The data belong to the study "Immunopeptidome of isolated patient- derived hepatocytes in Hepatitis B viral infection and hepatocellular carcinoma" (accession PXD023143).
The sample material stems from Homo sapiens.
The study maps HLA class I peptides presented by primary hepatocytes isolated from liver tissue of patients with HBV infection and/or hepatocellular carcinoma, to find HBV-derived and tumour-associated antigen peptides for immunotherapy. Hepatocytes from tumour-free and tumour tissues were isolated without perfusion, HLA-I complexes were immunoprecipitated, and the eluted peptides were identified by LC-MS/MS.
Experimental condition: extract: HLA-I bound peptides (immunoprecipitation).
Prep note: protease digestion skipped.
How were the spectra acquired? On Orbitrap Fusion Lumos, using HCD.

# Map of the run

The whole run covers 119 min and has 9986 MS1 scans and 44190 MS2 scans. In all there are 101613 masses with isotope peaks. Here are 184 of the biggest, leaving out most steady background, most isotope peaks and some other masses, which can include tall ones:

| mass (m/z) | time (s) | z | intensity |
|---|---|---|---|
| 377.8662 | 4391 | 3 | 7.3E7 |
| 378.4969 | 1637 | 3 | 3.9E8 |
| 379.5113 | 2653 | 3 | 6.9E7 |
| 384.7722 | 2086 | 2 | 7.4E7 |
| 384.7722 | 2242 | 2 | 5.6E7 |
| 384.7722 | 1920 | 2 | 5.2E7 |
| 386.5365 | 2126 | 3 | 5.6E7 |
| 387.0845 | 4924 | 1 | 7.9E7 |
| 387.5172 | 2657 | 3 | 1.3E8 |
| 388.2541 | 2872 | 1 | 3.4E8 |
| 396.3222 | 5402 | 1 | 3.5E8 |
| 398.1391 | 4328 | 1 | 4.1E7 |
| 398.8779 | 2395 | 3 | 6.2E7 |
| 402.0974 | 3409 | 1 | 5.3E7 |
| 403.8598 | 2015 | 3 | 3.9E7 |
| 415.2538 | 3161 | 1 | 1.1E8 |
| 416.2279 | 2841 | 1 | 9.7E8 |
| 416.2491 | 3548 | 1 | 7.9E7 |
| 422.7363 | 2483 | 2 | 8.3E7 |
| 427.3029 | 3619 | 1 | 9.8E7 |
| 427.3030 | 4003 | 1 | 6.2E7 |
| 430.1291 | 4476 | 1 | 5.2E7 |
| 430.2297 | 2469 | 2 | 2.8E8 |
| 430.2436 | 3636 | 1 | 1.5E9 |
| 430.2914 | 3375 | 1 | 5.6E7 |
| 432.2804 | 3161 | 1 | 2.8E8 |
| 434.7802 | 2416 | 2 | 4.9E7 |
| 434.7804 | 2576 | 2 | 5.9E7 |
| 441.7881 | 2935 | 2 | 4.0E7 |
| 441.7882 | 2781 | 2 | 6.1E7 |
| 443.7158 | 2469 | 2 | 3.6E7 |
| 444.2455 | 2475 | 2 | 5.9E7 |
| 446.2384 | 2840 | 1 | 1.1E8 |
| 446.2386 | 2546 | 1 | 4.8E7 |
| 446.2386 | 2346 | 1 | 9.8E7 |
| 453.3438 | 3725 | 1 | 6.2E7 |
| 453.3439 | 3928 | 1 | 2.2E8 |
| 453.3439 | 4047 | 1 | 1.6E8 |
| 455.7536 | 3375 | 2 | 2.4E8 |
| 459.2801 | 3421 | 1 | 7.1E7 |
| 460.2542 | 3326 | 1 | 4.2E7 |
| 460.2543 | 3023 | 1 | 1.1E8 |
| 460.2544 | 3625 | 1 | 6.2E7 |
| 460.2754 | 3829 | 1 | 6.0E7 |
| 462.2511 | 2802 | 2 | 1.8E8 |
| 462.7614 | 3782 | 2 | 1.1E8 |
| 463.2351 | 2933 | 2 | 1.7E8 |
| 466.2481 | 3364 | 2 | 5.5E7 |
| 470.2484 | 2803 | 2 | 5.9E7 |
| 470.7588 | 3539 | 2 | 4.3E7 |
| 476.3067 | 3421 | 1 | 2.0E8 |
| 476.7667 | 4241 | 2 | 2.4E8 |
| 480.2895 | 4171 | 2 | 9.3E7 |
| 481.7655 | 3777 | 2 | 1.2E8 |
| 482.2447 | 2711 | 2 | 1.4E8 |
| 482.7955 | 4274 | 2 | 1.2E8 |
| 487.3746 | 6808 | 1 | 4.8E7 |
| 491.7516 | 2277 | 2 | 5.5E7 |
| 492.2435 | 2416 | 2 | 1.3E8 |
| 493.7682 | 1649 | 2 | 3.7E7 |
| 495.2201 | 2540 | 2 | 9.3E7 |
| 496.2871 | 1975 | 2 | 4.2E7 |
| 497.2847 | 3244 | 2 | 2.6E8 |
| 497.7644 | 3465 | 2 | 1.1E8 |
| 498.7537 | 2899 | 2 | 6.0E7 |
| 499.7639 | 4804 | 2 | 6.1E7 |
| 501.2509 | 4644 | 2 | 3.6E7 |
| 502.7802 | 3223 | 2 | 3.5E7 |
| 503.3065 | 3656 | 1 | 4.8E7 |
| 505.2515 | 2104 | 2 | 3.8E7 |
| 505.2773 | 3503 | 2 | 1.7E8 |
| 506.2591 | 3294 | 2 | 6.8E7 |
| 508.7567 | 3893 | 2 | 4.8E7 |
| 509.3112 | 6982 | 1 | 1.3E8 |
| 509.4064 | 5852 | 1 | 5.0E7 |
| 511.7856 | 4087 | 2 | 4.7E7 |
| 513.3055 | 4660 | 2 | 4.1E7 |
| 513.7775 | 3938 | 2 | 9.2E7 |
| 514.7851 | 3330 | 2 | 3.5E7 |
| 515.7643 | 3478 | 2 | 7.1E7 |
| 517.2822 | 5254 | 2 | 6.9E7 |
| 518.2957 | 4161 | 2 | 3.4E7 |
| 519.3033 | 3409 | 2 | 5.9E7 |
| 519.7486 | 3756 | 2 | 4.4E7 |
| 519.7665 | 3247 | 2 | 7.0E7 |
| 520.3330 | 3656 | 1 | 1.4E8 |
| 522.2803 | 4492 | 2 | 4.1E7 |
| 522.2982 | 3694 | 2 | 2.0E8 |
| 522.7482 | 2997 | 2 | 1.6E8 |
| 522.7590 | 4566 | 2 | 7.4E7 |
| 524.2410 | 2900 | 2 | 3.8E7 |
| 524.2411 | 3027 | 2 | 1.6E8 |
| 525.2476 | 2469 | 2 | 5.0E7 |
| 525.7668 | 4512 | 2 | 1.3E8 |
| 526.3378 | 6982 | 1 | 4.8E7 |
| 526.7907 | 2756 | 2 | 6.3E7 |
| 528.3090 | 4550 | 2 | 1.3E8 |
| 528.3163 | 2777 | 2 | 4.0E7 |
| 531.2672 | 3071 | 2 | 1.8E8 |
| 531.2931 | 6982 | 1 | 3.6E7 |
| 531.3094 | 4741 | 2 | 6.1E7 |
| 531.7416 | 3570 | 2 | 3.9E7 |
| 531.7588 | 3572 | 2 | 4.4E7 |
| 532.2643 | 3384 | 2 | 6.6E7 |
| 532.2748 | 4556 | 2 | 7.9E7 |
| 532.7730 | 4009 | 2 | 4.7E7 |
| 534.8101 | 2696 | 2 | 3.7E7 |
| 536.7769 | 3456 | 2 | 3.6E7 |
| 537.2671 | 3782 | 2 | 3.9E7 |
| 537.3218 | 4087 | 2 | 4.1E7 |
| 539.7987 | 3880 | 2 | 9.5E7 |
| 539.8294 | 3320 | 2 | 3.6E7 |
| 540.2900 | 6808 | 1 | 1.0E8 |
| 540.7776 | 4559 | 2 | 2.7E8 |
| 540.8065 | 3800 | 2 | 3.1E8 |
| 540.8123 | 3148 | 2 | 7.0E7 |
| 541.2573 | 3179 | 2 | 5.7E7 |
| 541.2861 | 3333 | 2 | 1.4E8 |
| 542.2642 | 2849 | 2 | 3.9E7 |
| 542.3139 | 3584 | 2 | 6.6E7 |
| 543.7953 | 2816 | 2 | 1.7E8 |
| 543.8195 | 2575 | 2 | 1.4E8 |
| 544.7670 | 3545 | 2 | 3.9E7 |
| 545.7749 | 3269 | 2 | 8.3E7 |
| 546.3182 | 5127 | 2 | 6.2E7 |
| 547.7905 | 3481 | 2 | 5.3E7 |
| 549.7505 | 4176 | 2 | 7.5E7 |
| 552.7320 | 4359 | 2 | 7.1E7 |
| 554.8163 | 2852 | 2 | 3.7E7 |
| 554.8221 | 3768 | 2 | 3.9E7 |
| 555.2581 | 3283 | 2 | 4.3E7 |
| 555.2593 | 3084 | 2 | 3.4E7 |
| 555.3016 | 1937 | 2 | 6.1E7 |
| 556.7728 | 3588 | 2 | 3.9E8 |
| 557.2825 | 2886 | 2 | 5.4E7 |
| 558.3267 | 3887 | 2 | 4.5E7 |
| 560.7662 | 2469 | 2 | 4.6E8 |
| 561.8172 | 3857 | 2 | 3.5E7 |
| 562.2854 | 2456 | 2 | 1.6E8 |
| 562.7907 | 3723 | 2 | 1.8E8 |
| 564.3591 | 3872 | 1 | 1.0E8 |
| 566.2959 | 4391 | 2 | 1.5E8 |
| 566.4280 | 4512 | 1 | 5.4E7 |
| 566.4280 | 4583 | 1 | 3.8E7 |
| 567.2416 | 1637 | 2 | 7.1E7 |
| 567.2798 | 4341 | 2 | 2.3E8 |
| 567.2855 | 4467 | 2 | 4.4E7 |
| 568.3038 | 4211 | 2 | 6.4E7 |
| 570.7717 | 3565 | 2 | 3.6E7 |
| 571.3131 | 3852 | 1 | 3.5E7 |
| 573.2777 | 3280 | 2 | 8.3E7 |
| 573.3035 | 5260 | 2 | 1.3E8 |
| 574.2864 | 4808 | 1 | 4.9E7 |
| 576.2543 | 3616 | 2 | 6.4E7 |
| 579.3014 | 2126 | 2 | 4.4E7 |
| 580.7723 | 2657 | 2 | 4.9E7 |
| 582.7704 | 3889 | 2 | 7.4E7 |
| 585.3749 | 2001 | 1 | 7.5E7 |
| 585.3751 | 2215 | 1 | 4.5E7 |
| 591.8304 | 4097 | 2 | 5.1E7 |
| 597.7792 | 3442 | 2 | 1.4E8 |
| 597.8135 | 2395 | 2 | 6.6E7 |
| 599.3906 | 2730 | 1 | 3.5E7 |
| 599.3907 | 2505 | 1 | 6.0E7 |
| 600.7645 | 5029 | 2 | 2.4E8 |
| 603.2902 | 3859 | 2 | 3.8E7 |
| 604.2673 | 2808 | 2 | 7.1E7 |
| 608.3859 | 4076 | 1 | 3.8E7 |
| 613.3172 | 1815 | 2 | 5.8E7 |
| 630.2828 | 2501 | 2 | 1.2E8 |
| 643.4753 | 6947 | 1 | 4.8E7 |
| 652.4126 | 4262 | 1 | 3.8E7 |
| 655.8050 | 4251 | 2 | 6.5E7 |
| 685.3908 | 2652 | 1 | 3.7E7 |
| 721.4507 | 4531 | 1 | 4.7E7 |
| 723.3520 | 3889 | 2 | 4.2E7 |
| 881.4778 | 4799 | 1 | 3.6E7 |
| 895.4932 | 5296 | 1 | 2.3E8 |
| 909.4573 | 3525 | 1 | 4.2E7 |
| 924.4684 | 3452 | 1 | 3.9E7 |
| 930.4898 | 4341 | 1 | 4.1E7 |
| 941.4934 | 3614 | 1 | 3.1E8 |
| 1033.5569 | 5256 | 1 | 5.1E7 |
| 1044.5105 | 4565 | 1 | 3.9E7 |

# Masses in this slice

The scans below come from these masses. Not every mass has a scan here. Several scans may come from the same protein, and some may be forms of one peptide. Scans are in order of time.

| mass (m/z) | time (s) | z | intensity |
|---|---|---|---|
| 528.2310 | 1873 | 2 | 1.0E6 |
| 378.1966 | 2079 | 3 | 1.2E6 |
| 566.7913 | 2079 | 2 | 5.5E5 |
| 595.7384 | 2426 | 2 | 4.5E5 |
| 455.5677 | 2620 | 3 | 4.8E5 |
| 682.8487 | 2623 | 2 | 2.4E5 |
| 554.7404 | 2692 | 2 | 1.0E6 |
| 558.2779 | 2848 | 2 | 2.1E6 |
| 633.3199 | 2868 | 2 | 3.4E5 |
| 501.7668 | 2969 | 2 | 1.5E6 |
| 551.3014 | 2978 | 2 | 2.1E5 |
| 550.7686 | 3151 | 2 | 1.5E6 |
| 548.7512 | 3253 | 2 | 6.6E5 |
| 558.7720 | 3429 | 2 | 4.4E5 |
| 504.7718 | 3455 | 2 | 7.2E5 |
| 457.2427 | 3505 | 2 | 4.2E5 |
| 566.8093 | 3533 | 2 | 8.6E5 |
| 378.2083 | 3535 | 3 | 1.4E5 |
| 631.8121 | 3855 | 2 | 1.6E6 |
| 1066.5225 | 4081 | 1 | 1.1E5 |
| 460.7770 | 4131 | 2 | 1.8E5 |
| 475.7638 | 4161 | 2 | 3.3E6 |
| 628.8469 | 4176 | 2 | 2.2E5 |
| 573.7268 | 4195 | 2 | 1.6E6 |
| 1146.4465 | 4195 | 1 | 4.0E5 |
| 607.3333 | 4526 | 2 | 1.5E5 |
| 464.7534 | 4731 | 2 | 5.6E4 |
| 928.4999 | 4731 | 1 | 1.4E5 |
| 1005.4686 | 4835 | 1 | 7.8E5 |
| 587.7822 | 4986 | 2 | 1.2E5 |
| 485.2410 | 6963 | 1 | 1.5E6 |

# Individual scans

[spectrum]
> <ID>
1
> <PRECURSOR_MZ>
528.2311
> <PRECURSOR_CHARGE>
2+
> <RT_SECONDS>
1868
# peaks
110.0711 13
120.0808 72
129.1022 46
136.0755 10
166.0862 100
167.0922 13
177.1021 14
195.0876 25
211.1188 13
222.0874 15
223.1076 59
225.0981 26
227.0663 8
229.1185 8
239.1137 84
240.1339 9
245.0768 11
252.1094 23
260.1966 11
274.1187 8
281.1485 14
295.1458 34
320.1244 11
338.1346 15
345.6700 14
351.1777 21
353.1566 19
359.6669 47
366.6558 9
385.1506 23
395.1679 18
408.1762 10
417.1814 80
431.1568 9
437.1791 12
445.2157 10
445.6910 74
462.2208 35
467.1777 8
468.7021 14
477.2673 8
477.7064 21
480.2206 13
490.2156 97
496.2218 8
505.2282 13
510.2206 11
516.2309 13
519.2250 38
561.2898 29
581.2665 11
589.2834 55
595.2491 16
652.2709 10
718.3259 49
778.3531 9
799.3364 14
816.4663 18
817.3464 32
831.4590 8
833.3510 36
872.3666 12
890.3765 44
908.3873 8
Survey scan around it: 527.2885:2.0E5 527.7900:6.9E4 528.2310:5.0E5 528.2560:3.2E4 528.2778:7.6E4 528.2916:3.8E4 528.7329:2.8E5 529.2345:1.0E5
Interpretation: THNHVEDGF
Estimated confidence: confident, 99%
Other contenders: nothing close
From: Arylacetamide deacetylase (AADAC, P22760)
Identified fragments: [(166.0862, "y1"), (223.1076, "y2"), (338.1346, "y3"), (467.1777, "y4"), (817.3464, "y7"), (477.7064, "y8^2+"), (239.1137, "b2"), (353.1566, "b3"), (490.2156, "b4"), (589.2834, "b5"), (295.1458, "b5^2+"), (718.3259, "b6"), (359.6669, "b6^2+"), (833.3510, "b7"), (417.1814, "b7^2+"), (890.3765, "b8"), (445.6910, "b8^2+"), (320.1244, "y3-H2O"), (799.3364, "y7-H2O"), (468.7021, "y8-H2O^2+"), (408.1762, "b7-H2O^2+"), (872.3666, "b8-H2O"), (437.1791, "b8-NH3^2+"), (211.1188, "a2"), (462.2208, "a4"), (561.2898, "a5"), (519.2250, "precursor-H2O^2+"), (227.0663, "ED-H2O internal"), (229.1185, "VE internal"), (245.0768, "ED internal"), (252.1094, "HN internal"), (351.1777, "NHV internal"), (480.2206, "NHVE internal"), (110.0711, "Imm-H"), (120.0808, "Imm-F")]

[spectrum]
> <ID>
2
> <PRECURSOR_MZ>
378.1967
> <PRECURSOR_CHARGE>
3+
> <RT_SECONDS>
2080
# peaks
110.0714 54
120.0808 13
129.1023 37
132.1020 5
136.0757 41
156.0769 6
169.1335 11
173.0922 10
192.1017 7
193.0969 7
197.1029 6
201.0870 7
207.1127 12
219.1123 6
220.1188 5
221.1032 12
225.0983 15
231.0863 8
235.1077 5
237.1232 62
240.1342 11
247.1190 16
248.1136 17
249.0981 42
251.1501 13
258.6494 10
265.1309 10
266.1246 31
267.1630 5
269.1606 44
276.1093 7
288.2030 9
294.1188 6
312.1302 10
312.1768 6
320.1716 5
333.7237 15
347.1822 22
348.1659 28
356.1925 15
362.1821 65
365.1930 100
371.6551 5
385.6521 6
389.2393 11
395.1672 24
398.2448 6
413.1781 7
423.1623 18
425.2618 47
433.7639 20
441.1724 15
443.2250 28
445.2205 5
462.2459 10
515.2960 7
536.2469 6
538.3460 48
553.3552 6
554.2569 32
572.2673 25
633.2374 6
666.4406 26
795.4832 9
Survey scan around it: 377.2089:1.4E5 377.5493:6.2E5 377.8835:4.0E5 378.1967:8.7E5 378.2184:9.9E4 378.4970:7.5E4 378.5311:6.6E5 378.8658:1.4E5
Interpretation: QHVPVESSHL
Estimated confidence: confident, 99%
Other contenders: nothing close
From: Arylacetamide deacetylase (AADAC, P22760)
Identified fragments: [(132.1020, "y1"), (269.1606, "y2"), (356.1925, "y3"), (443.2250, "y4"), (572.2673, "y5"), (266.1246, "b2"), (365.1930, "b3"), (462.2459, "b4"), (251.1501, "y2-H2O"), (554.2569, "y5-H2O"), (248.1136, "b2-H2O"), (249.0981, "b2-NH3"), (347.1822, "b3-H2O"), (348.1659, "b3-NH3"), (445.2205, "b4-NH3"), (294.1188, "SSH-H2O internal"), (312.1302, "SSH internal"), (441.1724, "ESSH internal"), (110.0714, "Imm-H")]
Likely interfering peptide: TYAEKLHRL, 3+, precursor 377.55. Ions: y2 288.2030, y3 425.2618, y4 538.3460, y5 666.4406, y6 795.4832

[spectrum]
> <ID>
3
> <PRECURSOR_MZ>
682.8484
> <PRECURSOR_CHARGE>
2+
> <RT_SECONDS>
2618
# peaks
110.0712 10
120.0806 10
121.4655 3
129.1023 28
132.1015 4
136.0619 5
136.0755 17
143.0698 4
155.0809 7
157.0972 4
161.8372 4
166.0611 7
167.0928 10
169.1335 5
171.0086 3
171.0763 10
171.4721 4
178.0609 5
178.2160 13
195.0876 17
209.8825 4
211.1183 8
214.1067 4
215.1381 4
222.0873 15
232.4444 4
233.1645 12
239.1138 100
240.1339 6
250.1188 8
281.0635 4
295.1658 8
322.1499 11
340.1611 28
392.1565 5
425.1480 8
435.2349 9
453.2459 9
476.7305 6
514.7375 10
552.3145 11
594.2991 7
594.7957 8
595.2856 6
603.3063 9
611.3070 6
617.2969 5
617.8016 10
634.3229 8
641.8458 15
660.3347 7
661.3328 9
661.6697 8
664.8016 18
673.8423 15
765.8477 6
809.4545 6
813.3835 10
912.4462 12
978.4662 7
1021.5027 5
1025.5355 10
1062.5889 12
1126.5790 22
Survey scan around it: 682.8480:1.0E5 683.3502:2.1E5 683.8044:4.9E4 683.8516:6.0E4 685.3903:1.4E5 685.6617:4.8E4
Interpretation: THTLVEKM(ox)NYI
Estimated confidence: confident, 99%
Other contenders: nothing close
From: 4-hydroxyphenylpyruvate dioxygenase (HPD, P32754)
Identified fragments: [(132.1015, "y1"), (295.1658, "y2"), (813.3835, "y6"), (912.4462, "y7"), (1025.5355, "y8"), (1126.5790, "y9"), (239.1138, "b2"), (340.1611, "b3"), (453.2459, "b4"), (552.3145, "b5"), (809.4545, "b7"), (617.2969, "b10^2+"), (1062.5889, "y9-CH4SO"), (322.1499, "b3-H2O"), (435.2349, "b4-H2O"), (211.1183, "a2"), (673.8423, "precursor-H2O^2+"), (215.1381, "TL internal"), (425.1480, "M(ox)NY internal"), (110.0712, "Imm-H"), (136.0755, "Imm-Y")]

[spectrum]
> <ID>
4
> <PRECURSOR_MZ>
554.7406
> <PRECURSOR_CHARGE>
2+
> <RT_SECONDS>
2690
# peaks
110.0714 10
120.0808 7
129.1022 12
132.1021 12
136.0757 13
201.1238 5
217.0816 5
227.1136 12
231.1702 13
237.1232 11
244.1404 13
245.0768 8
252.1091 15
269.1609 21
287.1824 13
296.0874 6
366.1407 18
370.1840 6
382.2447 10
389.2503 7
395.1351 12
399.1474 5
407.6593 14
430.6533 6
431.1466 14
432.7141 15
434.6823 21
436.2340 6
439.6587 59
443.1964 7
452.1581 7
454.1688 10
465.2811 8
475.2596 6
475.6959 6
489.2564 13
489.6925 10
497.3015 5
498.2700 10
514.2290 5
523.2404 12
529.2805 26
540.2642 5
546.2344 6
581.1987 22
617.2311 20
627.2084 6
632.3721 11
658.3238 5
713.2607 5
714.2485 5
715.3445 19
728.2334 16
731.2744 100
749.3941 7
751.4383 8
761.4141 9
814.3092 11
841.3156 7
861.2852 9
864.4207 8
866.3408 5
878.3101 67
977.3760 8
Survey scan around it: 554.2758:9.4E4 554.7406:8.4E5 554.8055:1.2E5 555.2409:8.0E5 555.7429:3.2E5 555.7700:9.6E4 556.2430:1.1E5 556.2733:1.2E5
Interpretation: NHSDYNM(ox)VL
Estimated confidence: confident, 99%
Other contenders: nothing close
From: Attractin (ATRN, O75882)
Identified fragments: [(132.1021, "y1"), (231.1702, "y2"), (252.1091, "b2"), (454.1688, "b4"), (617.2311, "b5"), (731.2744, "b6"), (366.1407, "b6^2+"), (878.3101, "b7"), (439.6587, "b7^2+"), (977.3760, "b8"), (713.2607, "b6-H2O"), (714.2485, "b6-NH3"), (814.3092, "b7-CH4SO"), (861.2852, "b7-NH3"), (430.6533, "b7-H2O^2+"), (431.1466, "b7-NH3^2+"), (110.0714, "Imm-H"), (136.0757, "Imm-Y")]

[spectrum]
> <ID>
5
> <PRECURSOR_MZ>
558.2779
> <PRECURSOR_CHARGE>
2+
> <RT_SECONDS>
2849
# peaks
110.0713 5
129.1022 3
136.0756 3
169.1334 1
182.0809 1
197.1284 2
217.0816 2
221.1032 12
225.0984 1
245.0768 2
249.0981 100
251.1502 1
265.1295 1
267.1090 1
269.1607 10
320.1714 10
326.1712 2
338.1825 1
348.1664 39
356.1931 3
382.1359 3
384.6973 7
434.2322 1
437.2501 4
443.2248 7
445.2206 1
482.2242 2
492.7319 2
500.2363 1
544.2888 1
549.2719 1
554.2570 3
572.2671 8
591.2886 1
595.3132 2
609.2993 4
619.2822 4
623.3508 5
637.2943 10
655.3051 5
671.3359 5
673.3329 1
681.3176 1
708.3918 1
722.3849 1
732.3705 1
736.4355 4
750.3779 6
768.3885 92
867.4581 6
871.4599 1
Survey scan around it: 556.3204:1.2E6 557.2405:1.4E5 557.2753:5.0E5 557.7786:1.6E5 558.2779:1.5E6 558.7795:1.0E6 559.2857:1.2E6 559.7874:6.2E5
Compared with scan 2, the neutral mass is about 17.03 Da lighter. Shared peaks include that scan's y2, y3, y4 and y5. Shifted by that mass: that scan's b2 to 249.0981, b3 to 348.1664, b4 to 445.2206.
Interpretation: (pyro)-QHVPVESSHL
Estimated confidence: confident, 99%
Other contenders: nothing close
From: Arylacetamide deacetylase (AADAC, P22760)
Identified fragments: [(269.1607, "y2"), (356.1931, "y3"), (443.2248, "y4"), (572.2671, "y5"), (671.3359, "y6"), (768.3885, "y7"), (384.6973, "y7^2+"), (867.4581, "y8"), (434.2322, "y8^2+"), (249.0981, "b2"), (348.1664, "b3"), (445.2206, "b4"), (544.2888, "b5"), (673.3329, "b6"), (492.7319, "b9^2+"), (251.1502, "y2-H2O"), (338.1825, "y3-H2O"), (554.2570, "y5-H2O"), (750.3779, "y7-H2O"), (221.1032, "a2"), (320.1714, "a3"), (549.2719, "precursor-H2O^2+"), (169.1334, "VP-CO internal"), (197.1284, "VP internal"), (217.0816, "ES internal"), (225.0984, "SH internal"), (326.1712, "PVE internal"), (500.2363, "PVESS internal"), (637.2943, "PVESSH internal"), (110.0713, "Imm-H")]

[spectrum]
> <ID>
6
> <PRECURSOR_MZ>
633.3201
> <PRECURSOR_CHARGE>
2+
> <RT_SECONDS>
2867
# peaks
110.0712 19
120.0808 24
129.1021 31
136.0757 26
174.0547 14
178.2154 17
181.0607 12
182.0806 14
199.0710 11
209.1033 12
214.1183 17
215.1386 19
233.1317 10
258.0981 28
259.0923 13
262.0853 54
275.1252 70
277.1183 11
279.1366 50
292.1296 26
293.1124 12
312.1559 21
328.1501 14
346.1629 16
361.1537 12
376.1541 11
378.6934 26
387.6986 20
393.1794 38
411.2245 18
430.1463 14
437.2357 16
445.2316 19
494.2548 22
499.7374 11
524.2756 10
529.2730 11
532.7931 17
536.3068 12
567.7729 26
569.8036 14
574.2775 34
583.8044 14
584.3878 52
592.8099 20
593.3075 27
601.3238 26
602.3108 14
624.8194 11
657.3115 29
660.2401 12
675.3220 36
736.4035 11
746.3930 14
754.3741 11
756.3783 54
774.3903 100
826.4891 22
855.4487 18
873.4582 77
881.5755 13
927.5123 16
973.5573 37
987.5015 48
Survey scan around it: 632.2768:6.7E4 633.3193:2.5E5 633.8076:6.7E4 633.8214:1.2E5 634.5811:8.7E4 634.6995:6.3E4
Interpretation: HHAVETVVNM(ox)L
Estimated confidence: confident, 99%
Other contenders: nothing close
From: Dedicator of cytokinesis protein 9 (DOCK9, Q9BZ29)
Identified fragments: [(279.1366, "y2"), (393.1794, "y3"), (275.1252, "b2"), (346.1629, "b3"), (445.2316, "b4"), (574.2775, "b5"), (675.3220, "b6"), (774.3903, "b7"), (387.6986, "b7^2+"), (873.4582, "b8"), (437.2357, "b8^2+"), (987.5015, "b9"), (494.2548, "b9^2+"), (567.7729, "b10^2+"), (215.1386, "y2-CH4SO"), (376.1541, "y3-NH3"), (927.5123, "y9-CH4SO"), (328.1501, "b3-H2O"), (657.3115, "b6-H2O"), (756.3783, "b7-H2O"), (378.6934, "b7-H2O^2+"), (855.4487, "b8-H2O"), (746.3930, "a7"), (601.3238, "precursor-CH4SO^2+"), (209.1033, "HA internal"), (214.1183, "VN internal"), (262.0853, "NM(ox) internal"), (361.1537, "VNM(ox) internal"), (110.0712, "Imm-H")]

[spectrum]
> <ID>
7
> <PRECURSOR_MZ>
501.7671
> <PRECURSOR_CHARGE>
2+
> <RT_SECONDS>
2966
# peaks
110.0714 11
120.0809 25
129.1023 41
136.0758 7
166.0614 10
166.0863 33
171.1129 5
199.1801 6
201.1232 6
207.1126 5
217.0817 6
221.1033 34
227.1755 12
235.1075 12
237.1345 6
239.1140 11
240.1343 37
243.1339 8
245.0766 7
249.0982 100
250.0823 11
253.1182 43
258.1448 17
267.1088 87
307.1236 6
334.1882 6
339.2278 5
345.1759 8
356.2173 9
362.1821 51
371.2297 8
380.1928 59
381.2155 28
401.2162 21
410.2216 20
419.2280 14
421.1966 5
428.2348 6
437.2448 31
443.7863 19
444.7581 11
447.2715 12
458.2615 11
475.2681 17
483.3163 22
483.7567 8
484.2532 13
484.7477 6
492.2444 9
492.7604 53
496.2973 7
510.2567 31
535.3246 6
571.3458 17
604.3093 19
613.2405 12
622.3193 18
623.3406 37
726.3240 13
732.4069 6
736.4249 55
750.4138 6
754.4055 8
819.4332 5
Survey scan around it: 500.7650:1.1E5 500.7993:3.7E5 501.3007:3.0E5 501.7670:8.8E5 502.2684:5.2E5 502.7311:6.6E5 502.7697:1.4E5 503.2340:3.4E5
Interpretation: EHLLAVSSF
Estimated confidence: confident, 99%
Other contenders: nothing close
From: Dynein heavy chain domain-containing protein 1 (DNHD1, Q96M86)
Identified fragments: [(166.0863, "y1"), (253.1182, "y2"), (510.2567, "y5"), (623.3406, "y6"), (736.4249, "y7"), (437.2448, "y8^2+"), (267.1088, "b2"), (380.1928, "b3"), (750.4138, "b7"), (419.2280, "b8^2+"), (235.1075, "y2-H2O"), (492.2444, "y5-H2O"), (249.0982, "b2-H2O"), (362.1821, "b3-H2O"), (475.2681, "b4-H2O"), (732.4069, "b7-H2O"), (819.4332, "b8-H2O"), (410.2216, "b8-H2O^2+"), (239.1140, "a2"), (492.7604, "precursor-H2O^2+"), (171.1129, "AV internal"), (199.1801, "LL-CO internal"), (227.1755, "LL internal"), (240.1343, "AVS-H2O internal"), (258.1448, "AVS internal"), (345.1759, "AVSS internal"), (371.2297, "LAVS internal"), (110.0714, "Imm-H"), (120.0809, "Imm-F")]

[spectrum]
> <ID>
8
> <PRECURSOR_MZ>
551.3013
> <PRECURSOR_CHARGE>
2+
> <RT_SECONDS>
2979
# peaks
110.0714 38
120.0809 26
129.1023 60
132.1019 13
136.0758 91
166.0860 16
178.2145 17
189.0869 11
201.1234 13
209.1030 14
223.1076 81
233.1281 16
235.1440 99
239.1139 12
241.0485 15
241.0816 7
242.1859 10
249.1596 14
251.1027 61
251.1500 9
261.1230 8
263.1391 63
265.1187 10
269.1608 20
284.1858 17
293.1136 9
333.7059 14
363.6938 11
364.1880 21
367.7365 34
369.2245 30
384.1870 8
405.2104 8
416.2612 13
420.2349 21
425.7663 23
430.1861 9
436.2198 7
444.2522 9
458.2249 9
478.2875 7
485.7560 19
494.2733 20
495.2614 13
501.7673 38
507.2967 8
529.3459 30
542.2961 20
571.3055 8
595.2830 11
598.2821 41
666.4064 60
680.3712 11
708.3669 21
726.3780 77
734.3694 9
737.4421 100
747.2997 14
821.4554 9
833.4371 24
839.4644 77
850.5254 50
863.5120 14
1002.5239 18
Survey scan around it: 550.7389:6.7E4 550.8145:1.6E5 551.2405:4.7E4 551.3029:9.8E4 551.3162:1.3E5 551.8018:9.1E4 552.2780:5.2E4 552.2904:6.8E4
Interpretation: VYIKDVDHL
Estimated confidence: confident, 99%
Other contenders: nothing close
From: Ubiquitin carboxyl-terminal hydrolase 40 (USP40, Q9NVE5)
Identified fragments: [(132.1019, "y1"), (269.1608, "y2"), (384.1870, "y3"), (598.2821, "y5"), (726.3780, "y6"), (363.6938, "y6^2+"), (839.4644, "y7"), (420.2349, "y7^2+"), (1002.5239, "y8"), (501.7673, "y8^2+"), (263.1391, "b2"), (833.4371, "b7"), (485.7560, "b8^2+"), (251.1500, "y2-H2O"), (233.1281, "y4-H2O^2+"), (708.3669, "y6-H2O"), (821.4554, "y7-H2O"), (235.1440, "a2"), (542.2961, "precursor-H2O^2+"), (242.1859, "IK internal"), (458.2249, "KDVD internal"), (110.0714, "Imm-H"), (136.0758, "Imm-Y")]
Likely interfering peptide: SYIAHLRQI, 2+, precursor 550.81. Ions: b2 251.1027, b3 364.1880, y3 416.2612, y4 529.3459, y5 666.4064, y6 737.4421, y7 850.5254

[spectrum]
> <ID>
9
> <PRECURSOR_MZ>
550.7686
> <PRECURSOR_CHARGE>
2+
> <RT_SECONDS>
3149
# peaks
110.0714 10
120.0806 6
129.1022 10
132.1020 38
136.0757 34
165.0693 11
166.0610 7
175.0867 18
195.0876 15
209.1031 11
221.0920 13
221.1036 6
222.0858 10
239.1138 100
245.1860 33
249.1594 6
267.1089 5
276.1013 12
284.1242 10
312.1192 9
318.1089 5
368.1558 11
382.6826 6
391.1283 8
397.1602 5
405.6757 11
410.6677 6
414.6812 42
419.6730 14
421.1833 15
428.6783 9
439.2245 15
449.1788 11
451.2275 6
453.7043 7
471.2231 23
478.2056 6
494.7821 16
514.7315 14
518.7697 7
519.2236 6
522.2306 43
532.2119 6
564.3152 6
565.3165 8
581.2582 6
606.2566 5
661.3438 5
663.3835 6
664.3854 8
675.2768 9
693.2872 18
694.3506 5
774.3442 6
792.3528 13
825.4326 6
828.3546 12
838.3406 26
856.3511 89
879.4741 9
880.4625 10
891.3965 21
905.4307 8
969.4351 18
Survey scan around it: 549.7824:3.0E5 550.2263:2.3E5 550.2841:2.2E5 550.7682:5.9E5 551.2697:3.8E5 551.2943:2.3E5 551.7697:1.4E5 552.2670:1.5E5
Interpretation: M(ox)QDKSSYLL
Estimated confidence: confident, 99%
Other contenders: nothing close
From: Dedicator of cytokinesis protein 9 (DOCK9, Q9BZ29)
Identified fragments: [(132.1020, "y1"), (245.1860, "y2"), (825.4326, "y7"), (276.1013, "b2"), (391.1283, "b3"), (519.2236, "b4"), (606.2566, "b5"), (693.2872, "b6"), (856.3511, "b7"), (428.6783, "b7^2+"), (969.4351, "b8"), (675.2768, "b6-H2O"), (792.3528, "b7-CH4SO"), (838.3406, "b7-H2O"), (419.6730, "b7-H2O^2+"), (905.4307, "b8-CH4SO"), (828.3546, "a7"), (518.7697, "precursor-CH4SO^2+"), (136.0757, "Imm-Y")]

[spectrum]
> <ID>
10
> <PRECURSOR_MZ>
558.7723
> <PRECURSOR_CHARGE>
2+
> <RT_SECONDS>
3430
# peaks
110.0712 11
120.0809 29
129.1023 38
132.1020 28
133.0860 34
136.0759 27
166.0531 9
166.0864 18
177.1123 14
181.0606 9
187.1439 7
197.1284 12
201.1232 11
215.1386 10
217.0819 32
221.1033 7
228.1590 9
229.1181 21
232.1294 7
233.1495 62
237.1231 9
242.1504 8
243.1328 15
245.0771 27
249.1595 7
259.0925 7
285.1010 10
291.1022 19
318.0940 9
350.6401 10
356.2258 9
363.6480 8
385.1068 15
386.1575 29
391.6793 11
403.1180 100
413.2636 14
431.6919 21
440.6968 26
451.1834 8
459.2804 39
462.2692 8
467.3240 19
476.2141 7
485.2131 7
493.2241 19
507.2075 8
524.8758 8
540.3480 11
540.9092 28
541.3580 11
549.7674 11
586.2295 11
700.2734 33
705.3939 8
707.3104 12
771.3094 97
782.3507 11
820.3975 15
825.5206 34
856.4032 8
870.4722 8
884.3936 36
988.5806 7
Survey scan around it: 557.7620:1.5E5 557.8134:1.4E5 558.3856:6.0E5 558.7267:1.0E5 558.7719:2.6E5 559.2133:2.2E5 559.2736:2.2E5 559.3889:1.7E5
Interpretation: M(ox)HDSVNALTL
Estimated confidence: confident, 99%
Other contenders: nothing close
From: VPS35 endosomal protein-sorting factor-like (VPS35L, Q7Z3J2)
Identified fragments: [(132.1020, "y1"), (233.1495, "y2"), (285.1010, "b2"), (586.2295, "b5"), (700.2734, "b6"), (350.6401, "b6^2+"), (771.3094, "b7"), (386.1575, "b7^2+"), (884.3936, "b8"), (493.2241, "b9^2+"), (215.1386, "y2-H2O"), (221.1033, "b2-CH4SO"), (707.3104, "b7-CH4SO"), (820.3975, "b8-CH4SO"), (856.4032, "a8"), (549.7674, "precursor-H2O^2+"), (110.0712, "Imm-H")]

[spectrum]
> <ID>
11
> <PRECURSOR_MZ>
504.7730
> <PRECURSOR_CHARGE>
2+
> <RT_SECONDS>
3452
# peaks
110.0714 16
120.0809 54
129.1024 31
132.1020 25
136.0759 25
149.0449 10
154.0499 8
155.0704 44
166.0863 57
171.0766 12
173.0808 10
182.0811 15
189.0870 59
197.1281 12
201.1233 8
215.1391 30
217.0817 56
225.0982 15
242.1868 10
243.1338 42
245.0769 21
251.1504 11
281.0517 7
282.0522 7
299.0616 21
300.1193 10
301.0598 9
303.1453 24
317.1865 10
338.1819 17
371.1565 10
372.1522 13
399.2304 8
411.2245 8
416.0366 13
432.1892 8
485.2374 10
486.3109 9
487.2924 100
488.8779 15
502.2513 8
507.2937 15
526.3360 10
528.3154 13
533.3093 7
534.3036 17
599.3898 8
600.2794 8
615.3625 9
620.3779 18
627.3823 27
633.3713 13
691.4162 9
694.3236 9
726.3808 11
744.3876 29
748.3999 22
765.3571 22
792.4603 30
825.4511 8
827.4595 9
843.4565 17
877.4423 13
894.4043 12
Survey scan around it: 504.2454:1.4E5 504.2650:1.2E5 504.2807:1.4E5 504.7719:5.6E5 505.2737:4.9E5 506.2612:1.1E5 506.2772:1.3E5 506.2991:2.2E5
Interpretation: SETALKNVF
Estimated confidence: confident, 99%
Other contenders: nothing close
From: Dedicator of cytokinesis protein 9 (DOCK9, Q9BZ29)
Identified fragments: [(166.0863, "y1"), (507.2937, "y4"), (620.3779, "y5"), (691.4162, "y6"), (792.4603, "y7"), (217.0817, "b2"), (502.2513, "b5"), (744.3876, "b7"), (843.4565, "b8"), (300.1193, "b3-H2O"), (371.1565, "b4-H2O"), (726.3808, "b7-H2O"), (825.4511, "b8-H2O"), (189.0870, "a2"), (120.0809, "Imm-F")]
Likely interfering peptide: IEAYVEHF, 2+, precursor 504.25. Ions: b2 243.1338, y2 303.1453, y3 432.1892, y5 694.3236, y6 765.3571, y7 894.4043

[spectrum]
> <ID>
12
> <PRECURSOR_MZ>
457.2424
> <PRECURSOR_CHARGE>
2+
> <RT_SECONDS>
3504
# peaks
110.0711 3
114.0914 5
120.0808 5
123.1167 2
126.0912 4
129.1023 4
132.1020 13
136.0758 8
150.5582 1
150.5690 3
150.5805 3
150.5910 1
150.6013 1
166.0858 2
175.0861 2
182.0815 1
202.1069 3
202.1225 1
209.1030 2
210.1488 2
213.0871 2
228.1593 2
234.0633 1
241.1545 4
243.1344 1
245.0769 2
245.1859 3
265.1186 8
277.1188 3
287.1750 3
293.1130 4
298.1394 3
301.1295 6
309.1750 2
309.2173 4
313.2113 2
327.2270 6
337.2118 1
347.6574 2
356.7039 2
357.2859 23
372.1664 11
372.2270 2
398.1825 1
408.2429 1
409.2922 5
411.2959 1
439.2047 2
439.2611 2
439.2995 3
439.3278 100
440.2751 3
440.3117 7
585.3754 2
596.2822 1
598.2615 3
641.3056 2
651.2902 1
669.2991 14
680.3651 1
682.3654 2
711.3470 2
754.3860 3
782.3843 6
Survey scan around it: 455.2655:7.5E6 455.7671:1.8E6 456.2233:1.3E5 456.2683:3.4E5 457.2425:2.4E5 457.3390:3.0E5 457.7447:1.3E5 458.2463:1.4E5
Interpretation: YHAPEALL
Estimated confidence: fairly confident, 90%
Other contenders: nothing close
From: VPS35 endosomal protein-sorting factor-like (VPS35L, Q7Z3J2)
Identified fragments: [(132.1020, "y1"), (245.1859, "y2"), (301.1295, "b2"), (372.1664, "b3"), (598.2615, "b5"), (669.2991, "b6"), (782.3843, "b7"), (114.0914, "y1-H2O"), (651.2902, "b6-H2O"), (641.3056, "a6"), (754.3860, "a7"), (298.1394, "APE internal"), (110.0711, "Imm-H"), (136.0758, "Imm-Y")]

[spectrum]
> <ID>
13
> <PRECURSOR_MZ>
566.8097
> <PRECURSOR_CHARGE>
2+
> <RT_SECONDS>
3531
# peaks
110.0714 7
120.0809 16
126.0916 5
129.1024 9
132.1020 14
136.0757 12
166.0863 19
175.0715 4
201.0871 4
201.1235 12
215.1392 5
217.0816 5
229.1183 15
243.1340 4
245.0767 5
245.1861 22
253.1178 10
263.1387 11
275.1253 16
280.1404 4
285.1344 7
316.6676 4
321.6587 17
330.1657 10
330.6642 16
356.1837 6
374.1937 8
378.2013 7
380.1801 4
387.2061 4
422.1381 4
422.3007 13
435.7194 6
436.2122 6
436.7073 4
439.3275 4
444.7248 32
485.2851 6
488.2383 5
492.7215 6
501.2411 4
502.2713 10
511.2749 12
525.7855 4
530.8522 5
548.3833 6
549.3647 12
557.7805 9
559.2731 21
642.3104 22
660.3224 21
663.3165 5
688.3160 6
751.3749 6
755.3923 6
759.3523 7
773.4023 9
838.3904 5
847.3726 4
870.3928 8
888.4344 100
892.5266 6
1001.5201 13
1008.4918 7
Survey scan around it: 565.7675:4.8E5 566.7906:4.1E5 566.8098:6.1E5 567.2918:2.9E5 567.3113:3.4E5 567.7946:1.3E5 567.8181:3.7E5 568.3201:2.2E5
Interpretation: HHVNATLDLI
Estimated confidence: confident, 99%
Other contenders: nothing close
From: KRR1 small subunit processome component homolog (KRR1, Q13601)
Identified fragments: [(132.1020, "y1"), (245.1861, "y2"), (275.1253, "b2"), (374.1937, "b3"), (488.2383, "b4"), (559.2731, "b5"), (280.1404, "b5^2+"), (660.3224, "b6"), (330.6642, "b6^2+"), (773.4023, "b7"), (387.2061, "b7^2+"), (888.4344, "b8"), (444.7248, "b8^2+"), (1001.5201, "b9"), (356.1837, "b3-H2O"), (642.3104, "b6-H2O"), (321.6587, "b6-H2O^2+"), (755.3923, "b7-H2O"), (378.2013, "b7-H2O^2+"), (435.7194, "b8-H2O^2+"), (201.1235, "LD-CO internal"), (215.1392, "TL internal"), (229.1183, "LD internal"), (330.1657, "TLD internal"), (110.0714, "Imm-H")]

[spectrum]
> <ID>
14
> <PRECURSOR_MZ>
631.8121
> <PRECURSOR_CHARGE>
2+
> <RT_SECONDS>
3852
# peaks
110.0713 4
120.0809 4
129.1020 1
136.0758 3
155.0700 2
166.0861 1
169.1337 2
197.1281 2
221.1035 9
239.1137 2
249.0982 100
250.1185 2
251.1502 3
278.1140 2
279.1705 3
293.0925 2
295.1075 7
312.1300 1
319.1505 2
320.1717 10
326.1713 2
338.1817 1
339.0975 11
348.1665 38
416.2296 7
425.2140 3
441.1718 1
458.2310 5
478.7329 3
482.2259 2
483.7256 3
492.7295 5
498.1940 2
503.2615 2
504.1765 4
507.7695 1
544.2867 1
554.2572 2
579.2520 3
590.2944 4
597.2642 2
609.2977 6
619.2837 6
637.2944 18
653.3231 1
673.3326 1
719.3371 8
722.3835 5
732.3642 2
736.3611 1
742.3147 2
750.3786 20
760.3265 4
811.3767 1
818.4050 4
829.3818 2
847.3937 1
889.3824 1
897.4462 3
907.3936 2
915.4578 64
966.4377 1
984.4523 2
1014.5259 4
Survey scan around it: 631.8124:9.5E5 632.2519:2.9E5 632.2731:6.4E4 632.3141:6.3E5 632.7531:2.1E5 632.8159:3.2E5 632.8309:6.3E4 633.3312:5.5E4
Against scan 5, the neutral mass is about 147.07 Da heavier. Shared peaks include scan 5's b2, b3, b5, b6 and b9^2+. Moved by the same mass: scan 5's y2 to 416.2296 (y3 here), y3 to 503.2615 (y4 here), y4 to 590.2944 (y5 here), y5 to 719.3371 (y6 here), y6 to 818.4050 (y7 here).
Interpretation: (pyro)-QHVPVESSHLF
Estimated confidence: confident, 99%
Other contenders: nothing close
From: Arylacetamide deacetylase (AADAC, P22760)
Identified fragments: [(166.0861, "y1"), (279.1705, "y2"), (416.2296, "y3"), (503.2615, "y4"), (590.2944, "y5"), (719.3371, "y6"), (818.4050, "y7"), (915.4578, "y8"), (458.2310, "y8^2+"), (1014.5259, "y9"), (507.7695, "y9^2+"), (249.0982, "b2"), (348.1665, "b3"), (544.2867, "b5"), (673.3326, "b6"), (847.3937, "b8"), (984.4523, "b9"), (492.7295, "b9^2+"), (897.4462, "y8-H2O"), (829.3818, "b8-H2O"), (966.4377, "b9-H2O"), (483.7256, "b9-H2O^2+"), (221.1035, "a2"), (320.1717, "a3"), (169.1337, "VP-CO internal"), (197.1281, "VP internal"), (251.1502, "HL internal"), (312.1300, "SSH internal"), (326.1713, "PVE internal"), (338.1817, "SHL internal"), (425.2140, "SSHL internal"), (441.1718, "ESSH internal"), (637.2944, "PVESSH internal"), (110.0713, "Imm-H"), (120.0809, "Imm-F")]

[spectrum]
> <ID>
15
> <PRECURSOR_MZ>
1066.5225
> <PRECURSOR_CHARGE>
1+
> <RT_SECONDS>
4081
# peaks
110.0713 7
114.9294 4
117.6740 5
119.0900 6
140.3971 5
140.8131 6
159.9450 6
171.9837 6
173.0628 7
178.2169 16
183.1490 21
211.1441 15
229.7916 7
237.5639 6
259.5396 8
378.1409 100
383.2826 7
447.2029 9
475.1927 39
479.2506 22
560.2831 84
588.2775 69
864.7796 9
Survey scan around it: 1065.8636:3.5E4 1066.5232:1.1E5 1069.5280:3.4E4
Interpretation: (pyro)-QEHPIPLSY
Estimated confidence: fairly confident, 90%
Other contenders: nothing close
From: NACHT, LRR and PYD domains-containing protein 1 (NLRP1, Q9C000)
Identified fragments: [(479.2506, "y4"), (378.1409, "b3"), (475.1927, "b4"), (588.2775, "b5"), (560.2831, "a5"), (183.1490, "PI-CO internal"), (211.1441, "PI internal"), (110.0713, "Imm-H")]

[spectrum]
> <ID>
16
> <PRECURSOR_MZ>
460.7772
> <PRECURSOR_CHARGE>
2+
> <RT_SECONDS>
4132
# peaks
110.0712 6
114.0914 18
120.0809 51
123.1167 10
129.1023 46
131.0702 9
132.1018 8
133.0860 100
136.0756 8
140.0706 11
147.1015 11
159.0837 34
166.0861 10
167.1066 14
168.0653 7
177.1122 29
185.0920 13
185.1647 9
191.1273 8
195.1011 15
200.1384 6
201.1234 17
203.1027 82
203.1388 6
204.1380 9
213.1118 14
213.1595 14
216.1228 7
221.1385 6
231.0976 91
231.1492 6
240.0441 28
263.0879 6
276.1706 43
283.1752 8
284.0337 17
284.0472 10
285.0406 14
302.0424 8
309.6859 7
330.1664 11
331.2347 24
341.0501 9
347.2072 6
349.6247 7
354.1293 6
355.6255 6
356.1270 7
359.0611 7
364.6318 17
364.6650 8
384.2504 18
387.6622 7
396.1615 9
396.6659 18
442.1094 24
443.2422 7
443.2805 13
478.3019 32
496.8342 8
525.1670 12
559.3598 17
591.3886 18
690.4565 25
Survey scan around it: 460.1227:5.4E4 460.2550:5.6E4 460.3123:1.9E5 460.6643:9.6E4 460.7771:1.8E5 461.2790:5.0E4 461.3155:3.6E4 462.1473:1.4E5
Interpretation: TEVIFKAL
Estimated confidence: confident, 99%
Other contenders: nothing close
From: Torsin-1B (TOR1B, O14657)
Identified fragments: [(132.1018, "y1"), (203.1388, "y2"), (331.2347, "y3"), (478.3019, "y4"), (591.3886, "y5"), (690.4565, "y6"), (231.0976, "b2"), (330.1664, "b3"), (114.0914, "y1-H2O"), (203.1027, "a2"), (347.2072, "FKA internal"), (120.0809, "Imm-F")]

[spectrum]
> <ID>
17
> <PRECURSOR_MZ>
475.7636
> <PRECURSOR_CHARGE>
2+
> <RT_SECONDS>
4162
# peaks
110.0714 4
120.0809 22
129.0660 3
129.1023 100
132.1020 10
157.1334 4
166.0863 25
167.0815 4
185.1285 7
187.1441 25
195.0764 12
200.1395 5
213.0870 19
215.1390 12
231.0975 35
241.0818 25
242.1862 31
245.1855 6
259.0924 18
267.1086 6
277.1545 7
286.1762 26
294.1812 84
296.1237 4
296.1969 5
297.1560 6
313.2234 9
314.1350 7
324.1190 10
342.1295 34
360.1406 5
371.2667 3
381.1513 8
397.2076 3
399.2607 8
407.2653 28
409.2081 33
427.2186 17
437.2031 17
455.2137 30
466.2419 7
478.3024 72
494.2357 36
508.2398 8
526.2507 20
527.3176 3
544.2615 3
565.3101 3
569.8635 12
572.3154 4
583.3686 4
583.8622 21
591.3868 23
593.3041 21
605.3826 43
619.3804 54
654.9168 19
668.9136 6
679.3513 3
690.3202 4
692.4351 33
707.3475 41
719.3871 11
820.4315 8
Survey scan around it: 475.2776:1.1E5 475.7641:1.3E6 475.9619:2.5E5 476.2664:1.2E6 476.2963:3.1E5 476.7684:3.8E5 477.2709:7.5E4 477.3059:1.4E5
Interpretation: EETLALKF
Estimated confidence: confident, 99%
Other contenders: nothing close
From: Actin-related protein 2/3 complex subunit 2 (ARPC2, O15144)
Identified fragments: [(166.0863, "y1"), (294.1812, "y2"), (407.2653, "y3"), (478.3024, "y4"), (591.3868, "y5"), (296.1969, "y5^2+"), (692.4351, "y6"), (259.0924, "b2"), (360.1406, "b3"), (544.2615, "b5"), (277.1545, "y2-NH3"), (241.0818, "b2-H2O"), (342.1295, "b3-H2O"), (455.2137, "b4-H2O"), (526.2507, "b5-H2O"), (231.0975, "a2"), (286.1762, "TLA internal"), (313.2234, "ALK internal"), (399.2607, "TLAL internal"), (120.0809, "Imm-F")]
Likely interfering peptide: HENLVNLL, 2+, precursor 476.27. Ions: y1 132.1020, y2 245.1855, b2 267.1086, b3 381.1513, b4 494.2357, b5 593.3041, b6 707.3475, b7 820.4315

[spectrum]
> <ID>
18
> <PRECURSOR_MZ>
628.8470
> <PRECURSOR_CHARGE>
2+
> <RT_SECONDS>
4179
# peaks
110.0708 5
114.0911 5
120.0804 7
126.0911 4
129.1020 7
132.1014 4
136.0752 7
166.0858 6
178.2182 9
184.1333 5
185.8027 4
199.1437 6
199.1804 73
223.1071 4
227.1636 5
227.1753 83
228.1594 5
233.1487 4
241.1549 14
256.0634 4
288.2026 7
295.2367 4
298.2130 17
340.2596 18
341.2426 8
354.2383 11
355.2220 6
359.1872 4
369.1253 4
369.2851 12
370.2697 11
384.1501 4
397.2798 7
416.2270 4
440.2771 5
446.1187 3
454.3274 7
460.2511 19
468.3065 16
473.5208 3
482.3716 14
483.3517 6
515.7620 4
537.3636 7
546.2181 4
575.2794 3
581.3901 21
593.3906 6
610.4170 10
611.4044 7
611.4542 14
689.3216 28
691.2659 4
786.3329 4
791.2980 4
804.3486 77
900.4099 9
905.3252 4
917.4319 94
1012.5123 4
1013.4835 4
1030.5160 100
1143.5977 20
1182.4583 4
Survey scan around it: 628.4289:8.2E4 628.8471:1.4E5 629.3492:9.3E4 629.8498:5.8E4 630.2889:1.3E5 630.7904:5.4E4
Interpretation: ILILDNDGDRL
Estimated confidence: confident, 99%
Other contenders: nothing close
From: Coatomer subunit zeta-1 (COPZ1, P61923)
Identified fragments: [(132.1014, "y1"), (288.2026, "y2"), (460.2511, "y4"), (575.2794, "y5"), (689.3216, "y6"), (804.3486, "y7"), (917.4319, "y8"), (1030.5160, "y9"), (515.7620, "y9^2+"), (1143.5977, "y10"), (227.1753, "b2"), (340.2596, "b3"), (114.0911, "y1-H2O"), (786.3329, "y7-H2O"), (900.4099, "y8-NH3"), (1012.5123, "y9-H2O"), (1013.4835, "y9-NH3"), (199.1804, "a2")]

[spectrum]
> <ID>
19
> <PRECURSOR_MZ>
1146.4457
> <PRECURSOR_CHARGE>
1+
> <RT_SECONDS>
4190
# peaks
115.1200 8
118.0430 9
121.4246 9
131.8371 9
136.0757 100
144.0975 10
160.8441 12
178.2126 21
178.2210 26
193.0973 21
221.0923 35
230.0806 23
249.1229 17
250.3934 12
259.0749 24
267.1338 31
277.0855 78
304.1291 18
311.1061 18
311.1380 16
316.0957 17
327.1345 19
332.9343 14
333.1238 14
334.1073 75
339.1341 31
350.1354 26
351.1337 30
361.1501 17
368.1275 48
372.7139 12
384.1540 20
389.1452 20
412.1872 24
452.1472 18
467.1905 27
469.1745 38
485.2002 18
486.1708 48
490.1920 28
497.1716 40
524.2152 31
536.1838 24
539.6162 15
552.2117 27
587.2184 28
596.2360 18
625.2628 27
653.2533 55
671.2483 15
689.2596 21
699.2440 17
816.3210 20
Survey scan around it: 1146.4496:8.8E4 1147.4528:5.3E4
Interpretation: GYM(ox)EGYYTF
Estimated confidence: confident, 99%
Other contenders: nothing close
From: F-box only protein 3 (FBXO3, Q9UK99)
Identified fragments: [(267.1338, "y2"), (221.0923, "b2"), (368.1275, "b3"), (497.1716, "b4"), (249.1229, "y2-H2O"), (412.1872, "y3-H2O"), (304.1291, "b3-CH4SO"), (490.1920, "b5-CH4SO"), (536.1838, "b5-H2O"), (653.2533, "b6-CH4SO"), (699.2440, "b6-H2O"), (816.3210, "b7-CH4SO"), (193.0973, "a2"), (469.1745, "a4"), (316.0957, "M(ox)EG-H2O internal"), (334.1073, "M(ox)EG internal"), (350.1354, "EGY internal"), (384.1540, "GYY internal"), (485.2002, "GYYT internal"), (136.0757, "Imm-Y")]

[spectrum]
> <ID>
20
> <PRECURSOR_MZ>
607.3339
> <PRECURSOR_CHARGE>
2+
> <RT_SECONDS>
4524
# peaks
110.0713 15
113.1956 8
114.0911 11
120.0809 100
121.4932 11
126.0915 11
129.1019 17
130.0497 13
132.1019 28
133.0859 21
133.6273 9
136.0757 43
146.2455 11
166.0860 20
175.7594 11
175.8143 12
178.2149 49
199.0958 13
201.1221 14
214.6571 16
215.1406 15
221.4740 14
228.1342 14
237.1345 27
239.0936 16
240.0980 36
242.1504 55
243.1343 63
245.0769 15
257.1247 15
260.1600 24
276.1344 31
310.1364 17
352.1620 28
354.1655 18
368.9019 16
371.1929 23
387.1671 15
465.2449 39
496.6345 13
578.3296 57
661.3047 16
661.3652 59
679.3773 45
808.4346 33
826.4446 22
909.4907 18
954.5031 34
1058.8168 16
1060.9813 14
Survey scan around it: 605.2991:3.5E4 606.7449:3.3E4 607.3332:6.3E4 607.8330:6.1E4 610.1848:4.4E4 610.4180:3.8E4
Interpretation: VHDLLTFQQI
Estimated confidence: confident, 99%
Other contenders: nothing close
From: Vam6/Vps39-like protein (VPS39, Q96JC1)
Identified fragments: [(132.1019, "y1"), (260.1600, "y2"), (237.1345, "b2"), (352.1620, "b3"), (465.2449, "b4"), (578.3296, "b5"), (679.3773, "b6"), (826.4446, "b7"), (954.5031, "b8"), (114.0911, "y1-H2O"), (242.1504, "y2-H2O"), (243.1343, "y2-NH3"), (371.1929, "y3-NH3"), (661.3652, "b6-H2O"), (808.4346, "b7-H2O"), (215.1406, "LT internal"), (257.1247, "QQ internal"), (276.1344, "FQ internal"), (110.0713, "Imm-H"), (120.0809, "Imm-F")]

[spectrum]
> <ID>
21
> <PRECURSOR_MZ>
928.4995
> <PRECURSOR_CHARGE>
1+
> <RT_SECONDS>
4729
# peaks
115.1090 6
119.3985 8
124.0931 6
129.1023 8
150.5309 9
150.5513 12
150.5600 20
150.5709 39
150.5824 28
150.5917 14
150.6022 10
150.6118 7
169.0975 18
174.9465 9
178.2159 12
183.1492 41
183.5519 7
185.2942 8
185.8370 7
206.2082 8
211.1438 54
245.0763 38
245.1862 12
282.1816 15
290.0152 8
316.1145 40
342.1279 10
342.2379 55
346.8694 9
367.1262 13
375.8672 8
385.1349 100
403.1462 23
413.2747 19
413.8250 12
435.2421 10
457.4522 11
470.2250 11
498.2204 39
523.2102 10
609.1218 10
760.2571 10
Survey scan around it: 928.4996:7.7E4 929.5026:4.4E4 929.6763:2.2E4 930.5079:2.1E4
Interpretation: DEASIAPIL
Estimated confidence: confident, 99%
Other contenders: nothing close
From: FAD synthase (FLAD1, Q8NFF5)
Identified fragments: [(245.1862, "y2"), (342.2379, "y3"), (413.2747, "y4"), (245.0763, "b2"), (316.1145, "b3"), (403.1462, "b4"), (385.1349, "b4-H2O"), (498.2204, "b5-H2O"), (169.0975, "AP internal"), (183.1492, "PI-CO internal"), (211.1438, "PI internal"), (282.1816, "IAP internal")]

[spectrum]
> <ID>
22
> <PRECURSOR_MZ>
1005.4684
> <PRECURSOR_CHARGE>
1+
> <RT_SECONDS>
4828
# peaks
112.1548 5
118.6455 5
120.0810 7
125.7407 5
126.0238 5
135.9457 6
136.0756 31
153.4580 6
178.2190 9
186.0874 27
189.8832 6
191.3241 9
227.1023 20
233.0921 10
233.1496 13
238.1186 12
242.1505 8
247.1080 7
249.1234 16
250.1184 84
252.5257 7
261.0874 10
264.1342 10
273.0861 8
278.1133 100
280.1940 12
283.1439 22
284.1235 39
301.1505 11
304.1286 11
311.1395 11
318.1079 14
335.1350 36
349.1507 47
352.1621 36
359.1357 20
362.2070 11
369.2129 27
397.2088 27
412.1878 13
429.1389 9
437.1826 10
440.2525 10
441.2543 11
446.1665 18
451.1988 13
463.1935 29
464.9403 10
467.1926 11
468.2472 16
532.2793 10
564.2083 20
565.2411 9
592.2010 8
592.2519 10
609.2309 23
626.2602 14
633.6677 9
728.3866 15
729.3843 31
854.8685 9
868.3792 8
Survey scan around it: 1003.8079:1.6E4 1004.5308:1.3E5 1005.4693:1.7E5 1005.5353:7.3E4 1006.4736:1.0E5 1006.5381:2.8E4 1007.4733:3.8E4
Interpretation: NYGQYFTL
Estimated confidence: confident, 99%
Other contenders: nothing close
From: Lathosterol oxidase (SC5D, O75845)
Identified fragments: [(233.1496, "y2"), (278.1133, "b2"), (335.1350, "b3"), (463.1935, "b4"), (626.2602, "b5"), (362.2070, "y3-H2O"), (446.1665, "b4-NH3"), (609.2309, "b5-NH3"), (250.1184, "a2"), (349.1507, "YGQ internal"), (412.1878, "YFT internal"), (120.0810, "Imm-F"), (136.0756, "Imm-Y")]

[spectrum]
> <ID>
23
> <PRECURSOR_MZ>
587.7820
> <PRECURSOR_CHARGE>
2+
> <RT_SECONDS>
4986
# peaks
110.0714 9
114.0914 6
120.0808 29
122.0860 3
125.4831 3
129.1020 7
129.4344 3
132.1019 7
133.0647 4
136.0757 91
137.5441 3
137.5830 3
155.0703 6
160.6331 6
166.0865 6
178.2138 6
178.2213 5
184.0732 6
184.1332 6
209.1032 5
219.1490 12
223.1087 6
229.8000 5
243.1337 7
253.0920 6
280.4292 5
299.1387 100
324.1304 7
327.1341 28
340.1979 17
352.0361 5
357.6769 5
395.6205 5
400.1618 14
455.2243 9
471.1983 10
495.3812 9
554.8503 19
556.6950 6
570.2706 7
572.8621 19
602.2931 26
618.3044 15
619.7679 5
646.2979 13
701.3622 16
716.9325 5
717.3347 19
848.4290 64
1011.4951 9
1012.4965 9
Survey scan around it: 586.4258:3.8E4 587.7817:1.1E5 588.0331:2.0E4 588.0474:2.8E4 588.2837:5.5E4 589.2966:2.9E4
Interpretation: YYFVFDHAL
Estimated confidence: confident, 99%
Other contenders: nothing close
From: Lathosterol oxidase (SC5D, O75845)
Identified fragments: [(132.1019, "y1"), (340.1979, "y3"), (455.2243, "y4"), (602.2931, "y5"), (701.3622, "y6"), (848.4290, "y7"), (1011.4951, "y8"), (327.1341, "b2"), (114.0914, "y1-H2O"), (299.1387, "a2"), (209.1032, "HA internal"), (253.0920, "DH internal"), (324.1304, "DHA internal"), (400.1618, "FDH internal"), (471.1983, "FDHA internal"), (110.0714, "Imm-H"), (120.0808, "Imm-F"), (136.0757, "Imm-Y"), (1012.4965, "y8 isotope")]

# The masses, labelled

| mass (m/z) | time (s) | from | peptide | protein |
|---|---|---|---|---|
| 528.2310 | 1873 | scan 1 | THNHVEDGF | AADAC |
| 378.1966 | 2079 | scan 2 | QHVPVESSHL | AADAC |
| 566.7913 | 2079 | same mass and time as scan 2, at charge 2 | QHVPVESSHL | AADAC |
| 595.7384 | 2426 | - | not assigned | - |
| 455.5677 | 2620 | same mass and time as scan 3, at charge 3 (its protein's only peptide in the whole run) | THTLVEKM(ox)NYI | HPD (rests on one peptide) |
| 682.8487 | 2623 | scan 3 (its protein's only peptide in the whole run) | THTLVEKM(ox)NYI | HPD (rests on one peptide) |
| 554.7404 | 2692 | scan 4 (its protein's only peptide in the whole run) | NHSDYNM(ox)VL | ATRN (rests on one peptide) |
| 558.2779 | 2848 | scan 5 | (pyro)-QHVPVESSHL | AADAC |
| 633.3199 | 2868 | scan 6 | HHAVETVVNM(ox)L | DOCK9 |
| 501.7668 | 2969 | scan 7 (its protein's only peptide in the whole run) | EHLLAVSSF | DNHD1 (rests on one peptide) |
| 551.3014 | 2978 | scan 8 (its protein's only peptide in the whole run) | VYIKDVDHL | USP40 (rests on one peptide) |
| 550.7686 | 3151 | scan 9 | M(ox)QDKSSYLL | DOCK9 |
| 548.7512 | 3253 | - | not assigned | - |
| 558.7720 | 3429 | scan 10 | M(ox)HDSVNALTL | VPS35L |
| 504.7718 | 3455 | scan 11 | SETALKNVF | DOCK9 |
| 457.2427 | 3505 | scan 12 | YHAPEALL | VPS35L |
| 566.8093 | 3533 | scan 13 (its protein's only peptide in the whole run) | HHVNATLDLI | KRR1 (rests on one peptide) |
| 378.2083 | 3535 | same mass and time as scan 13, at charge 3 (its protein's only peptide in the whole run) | HHVNATLDLI | KRR1 (rests on one peptide) |
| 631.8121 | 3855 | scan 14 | (pyro)-QHVPVESSHLF | AADAC |
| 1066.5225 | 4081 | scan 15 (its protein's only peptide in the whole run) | (pyro)-QEHPIPLSY | NLRP1 (rests on one peptide) |
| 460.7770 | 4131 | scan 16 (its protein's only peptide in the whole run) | TEVIFKAL | TOR1B (rests on one peptide) |
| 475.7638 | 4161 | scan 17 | EETLALKF | ARPC2 |
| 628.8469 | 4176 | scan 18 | ILILDNDGDRL | COPZ1 |
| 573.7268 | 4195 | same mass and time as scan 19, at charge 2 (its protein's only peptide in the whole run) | GYM(ox)EGYYTF | FBXO3 (rests on one peptide) |
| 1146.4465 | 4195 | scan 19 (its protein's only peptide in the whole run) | GYM(ox)EGYYTF | FBXO3 (rests on one peptide) |
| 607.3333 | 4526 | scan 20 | VHDLLTFQQI | VPS39 |
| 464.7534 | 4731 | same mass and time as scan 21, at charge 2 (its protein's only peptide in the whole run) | DEASIAPIL | FLAD1 (rests on one peptide) |
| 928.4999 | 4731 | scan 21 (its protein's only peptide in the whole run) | DEASIAPIL | FLAD1 (rests on one peptide) |
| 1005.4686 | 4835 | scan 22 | NYGQYFTL | SC5D |
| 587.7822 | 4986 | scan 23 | YYFVFDHAL | SC5D |
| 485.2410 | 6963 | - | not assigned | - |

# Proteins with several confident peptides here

- Scans 1, 2, 5 and 14: 3 peptides of Arylacetamide deacetylase (AADAC, P22760). These scans cover residues 268-278 and 364-372 of its 399 residues.
- Scans 6, 9 and 11: 3 peptides of Dedicator of cytokinesis protein 9 (DOCK9, Q9BZ29). These scans cover residues 253-261, 994-1004 and 1445-1453 of its 2069 residues.
- Scans 10 and 12: 2 peptides of VPS35 endosomal protein-sorting factor-like (VPS35L, Q7Z3J2). These scans cover residues 404-411 and 617-626 of its 963 residues.
- Scans 22 and 23: 2 peptides of Lathosterol oxidase (SC5D, O75845). These scans cover residues 54-62 and 239-246 of its 299 residues.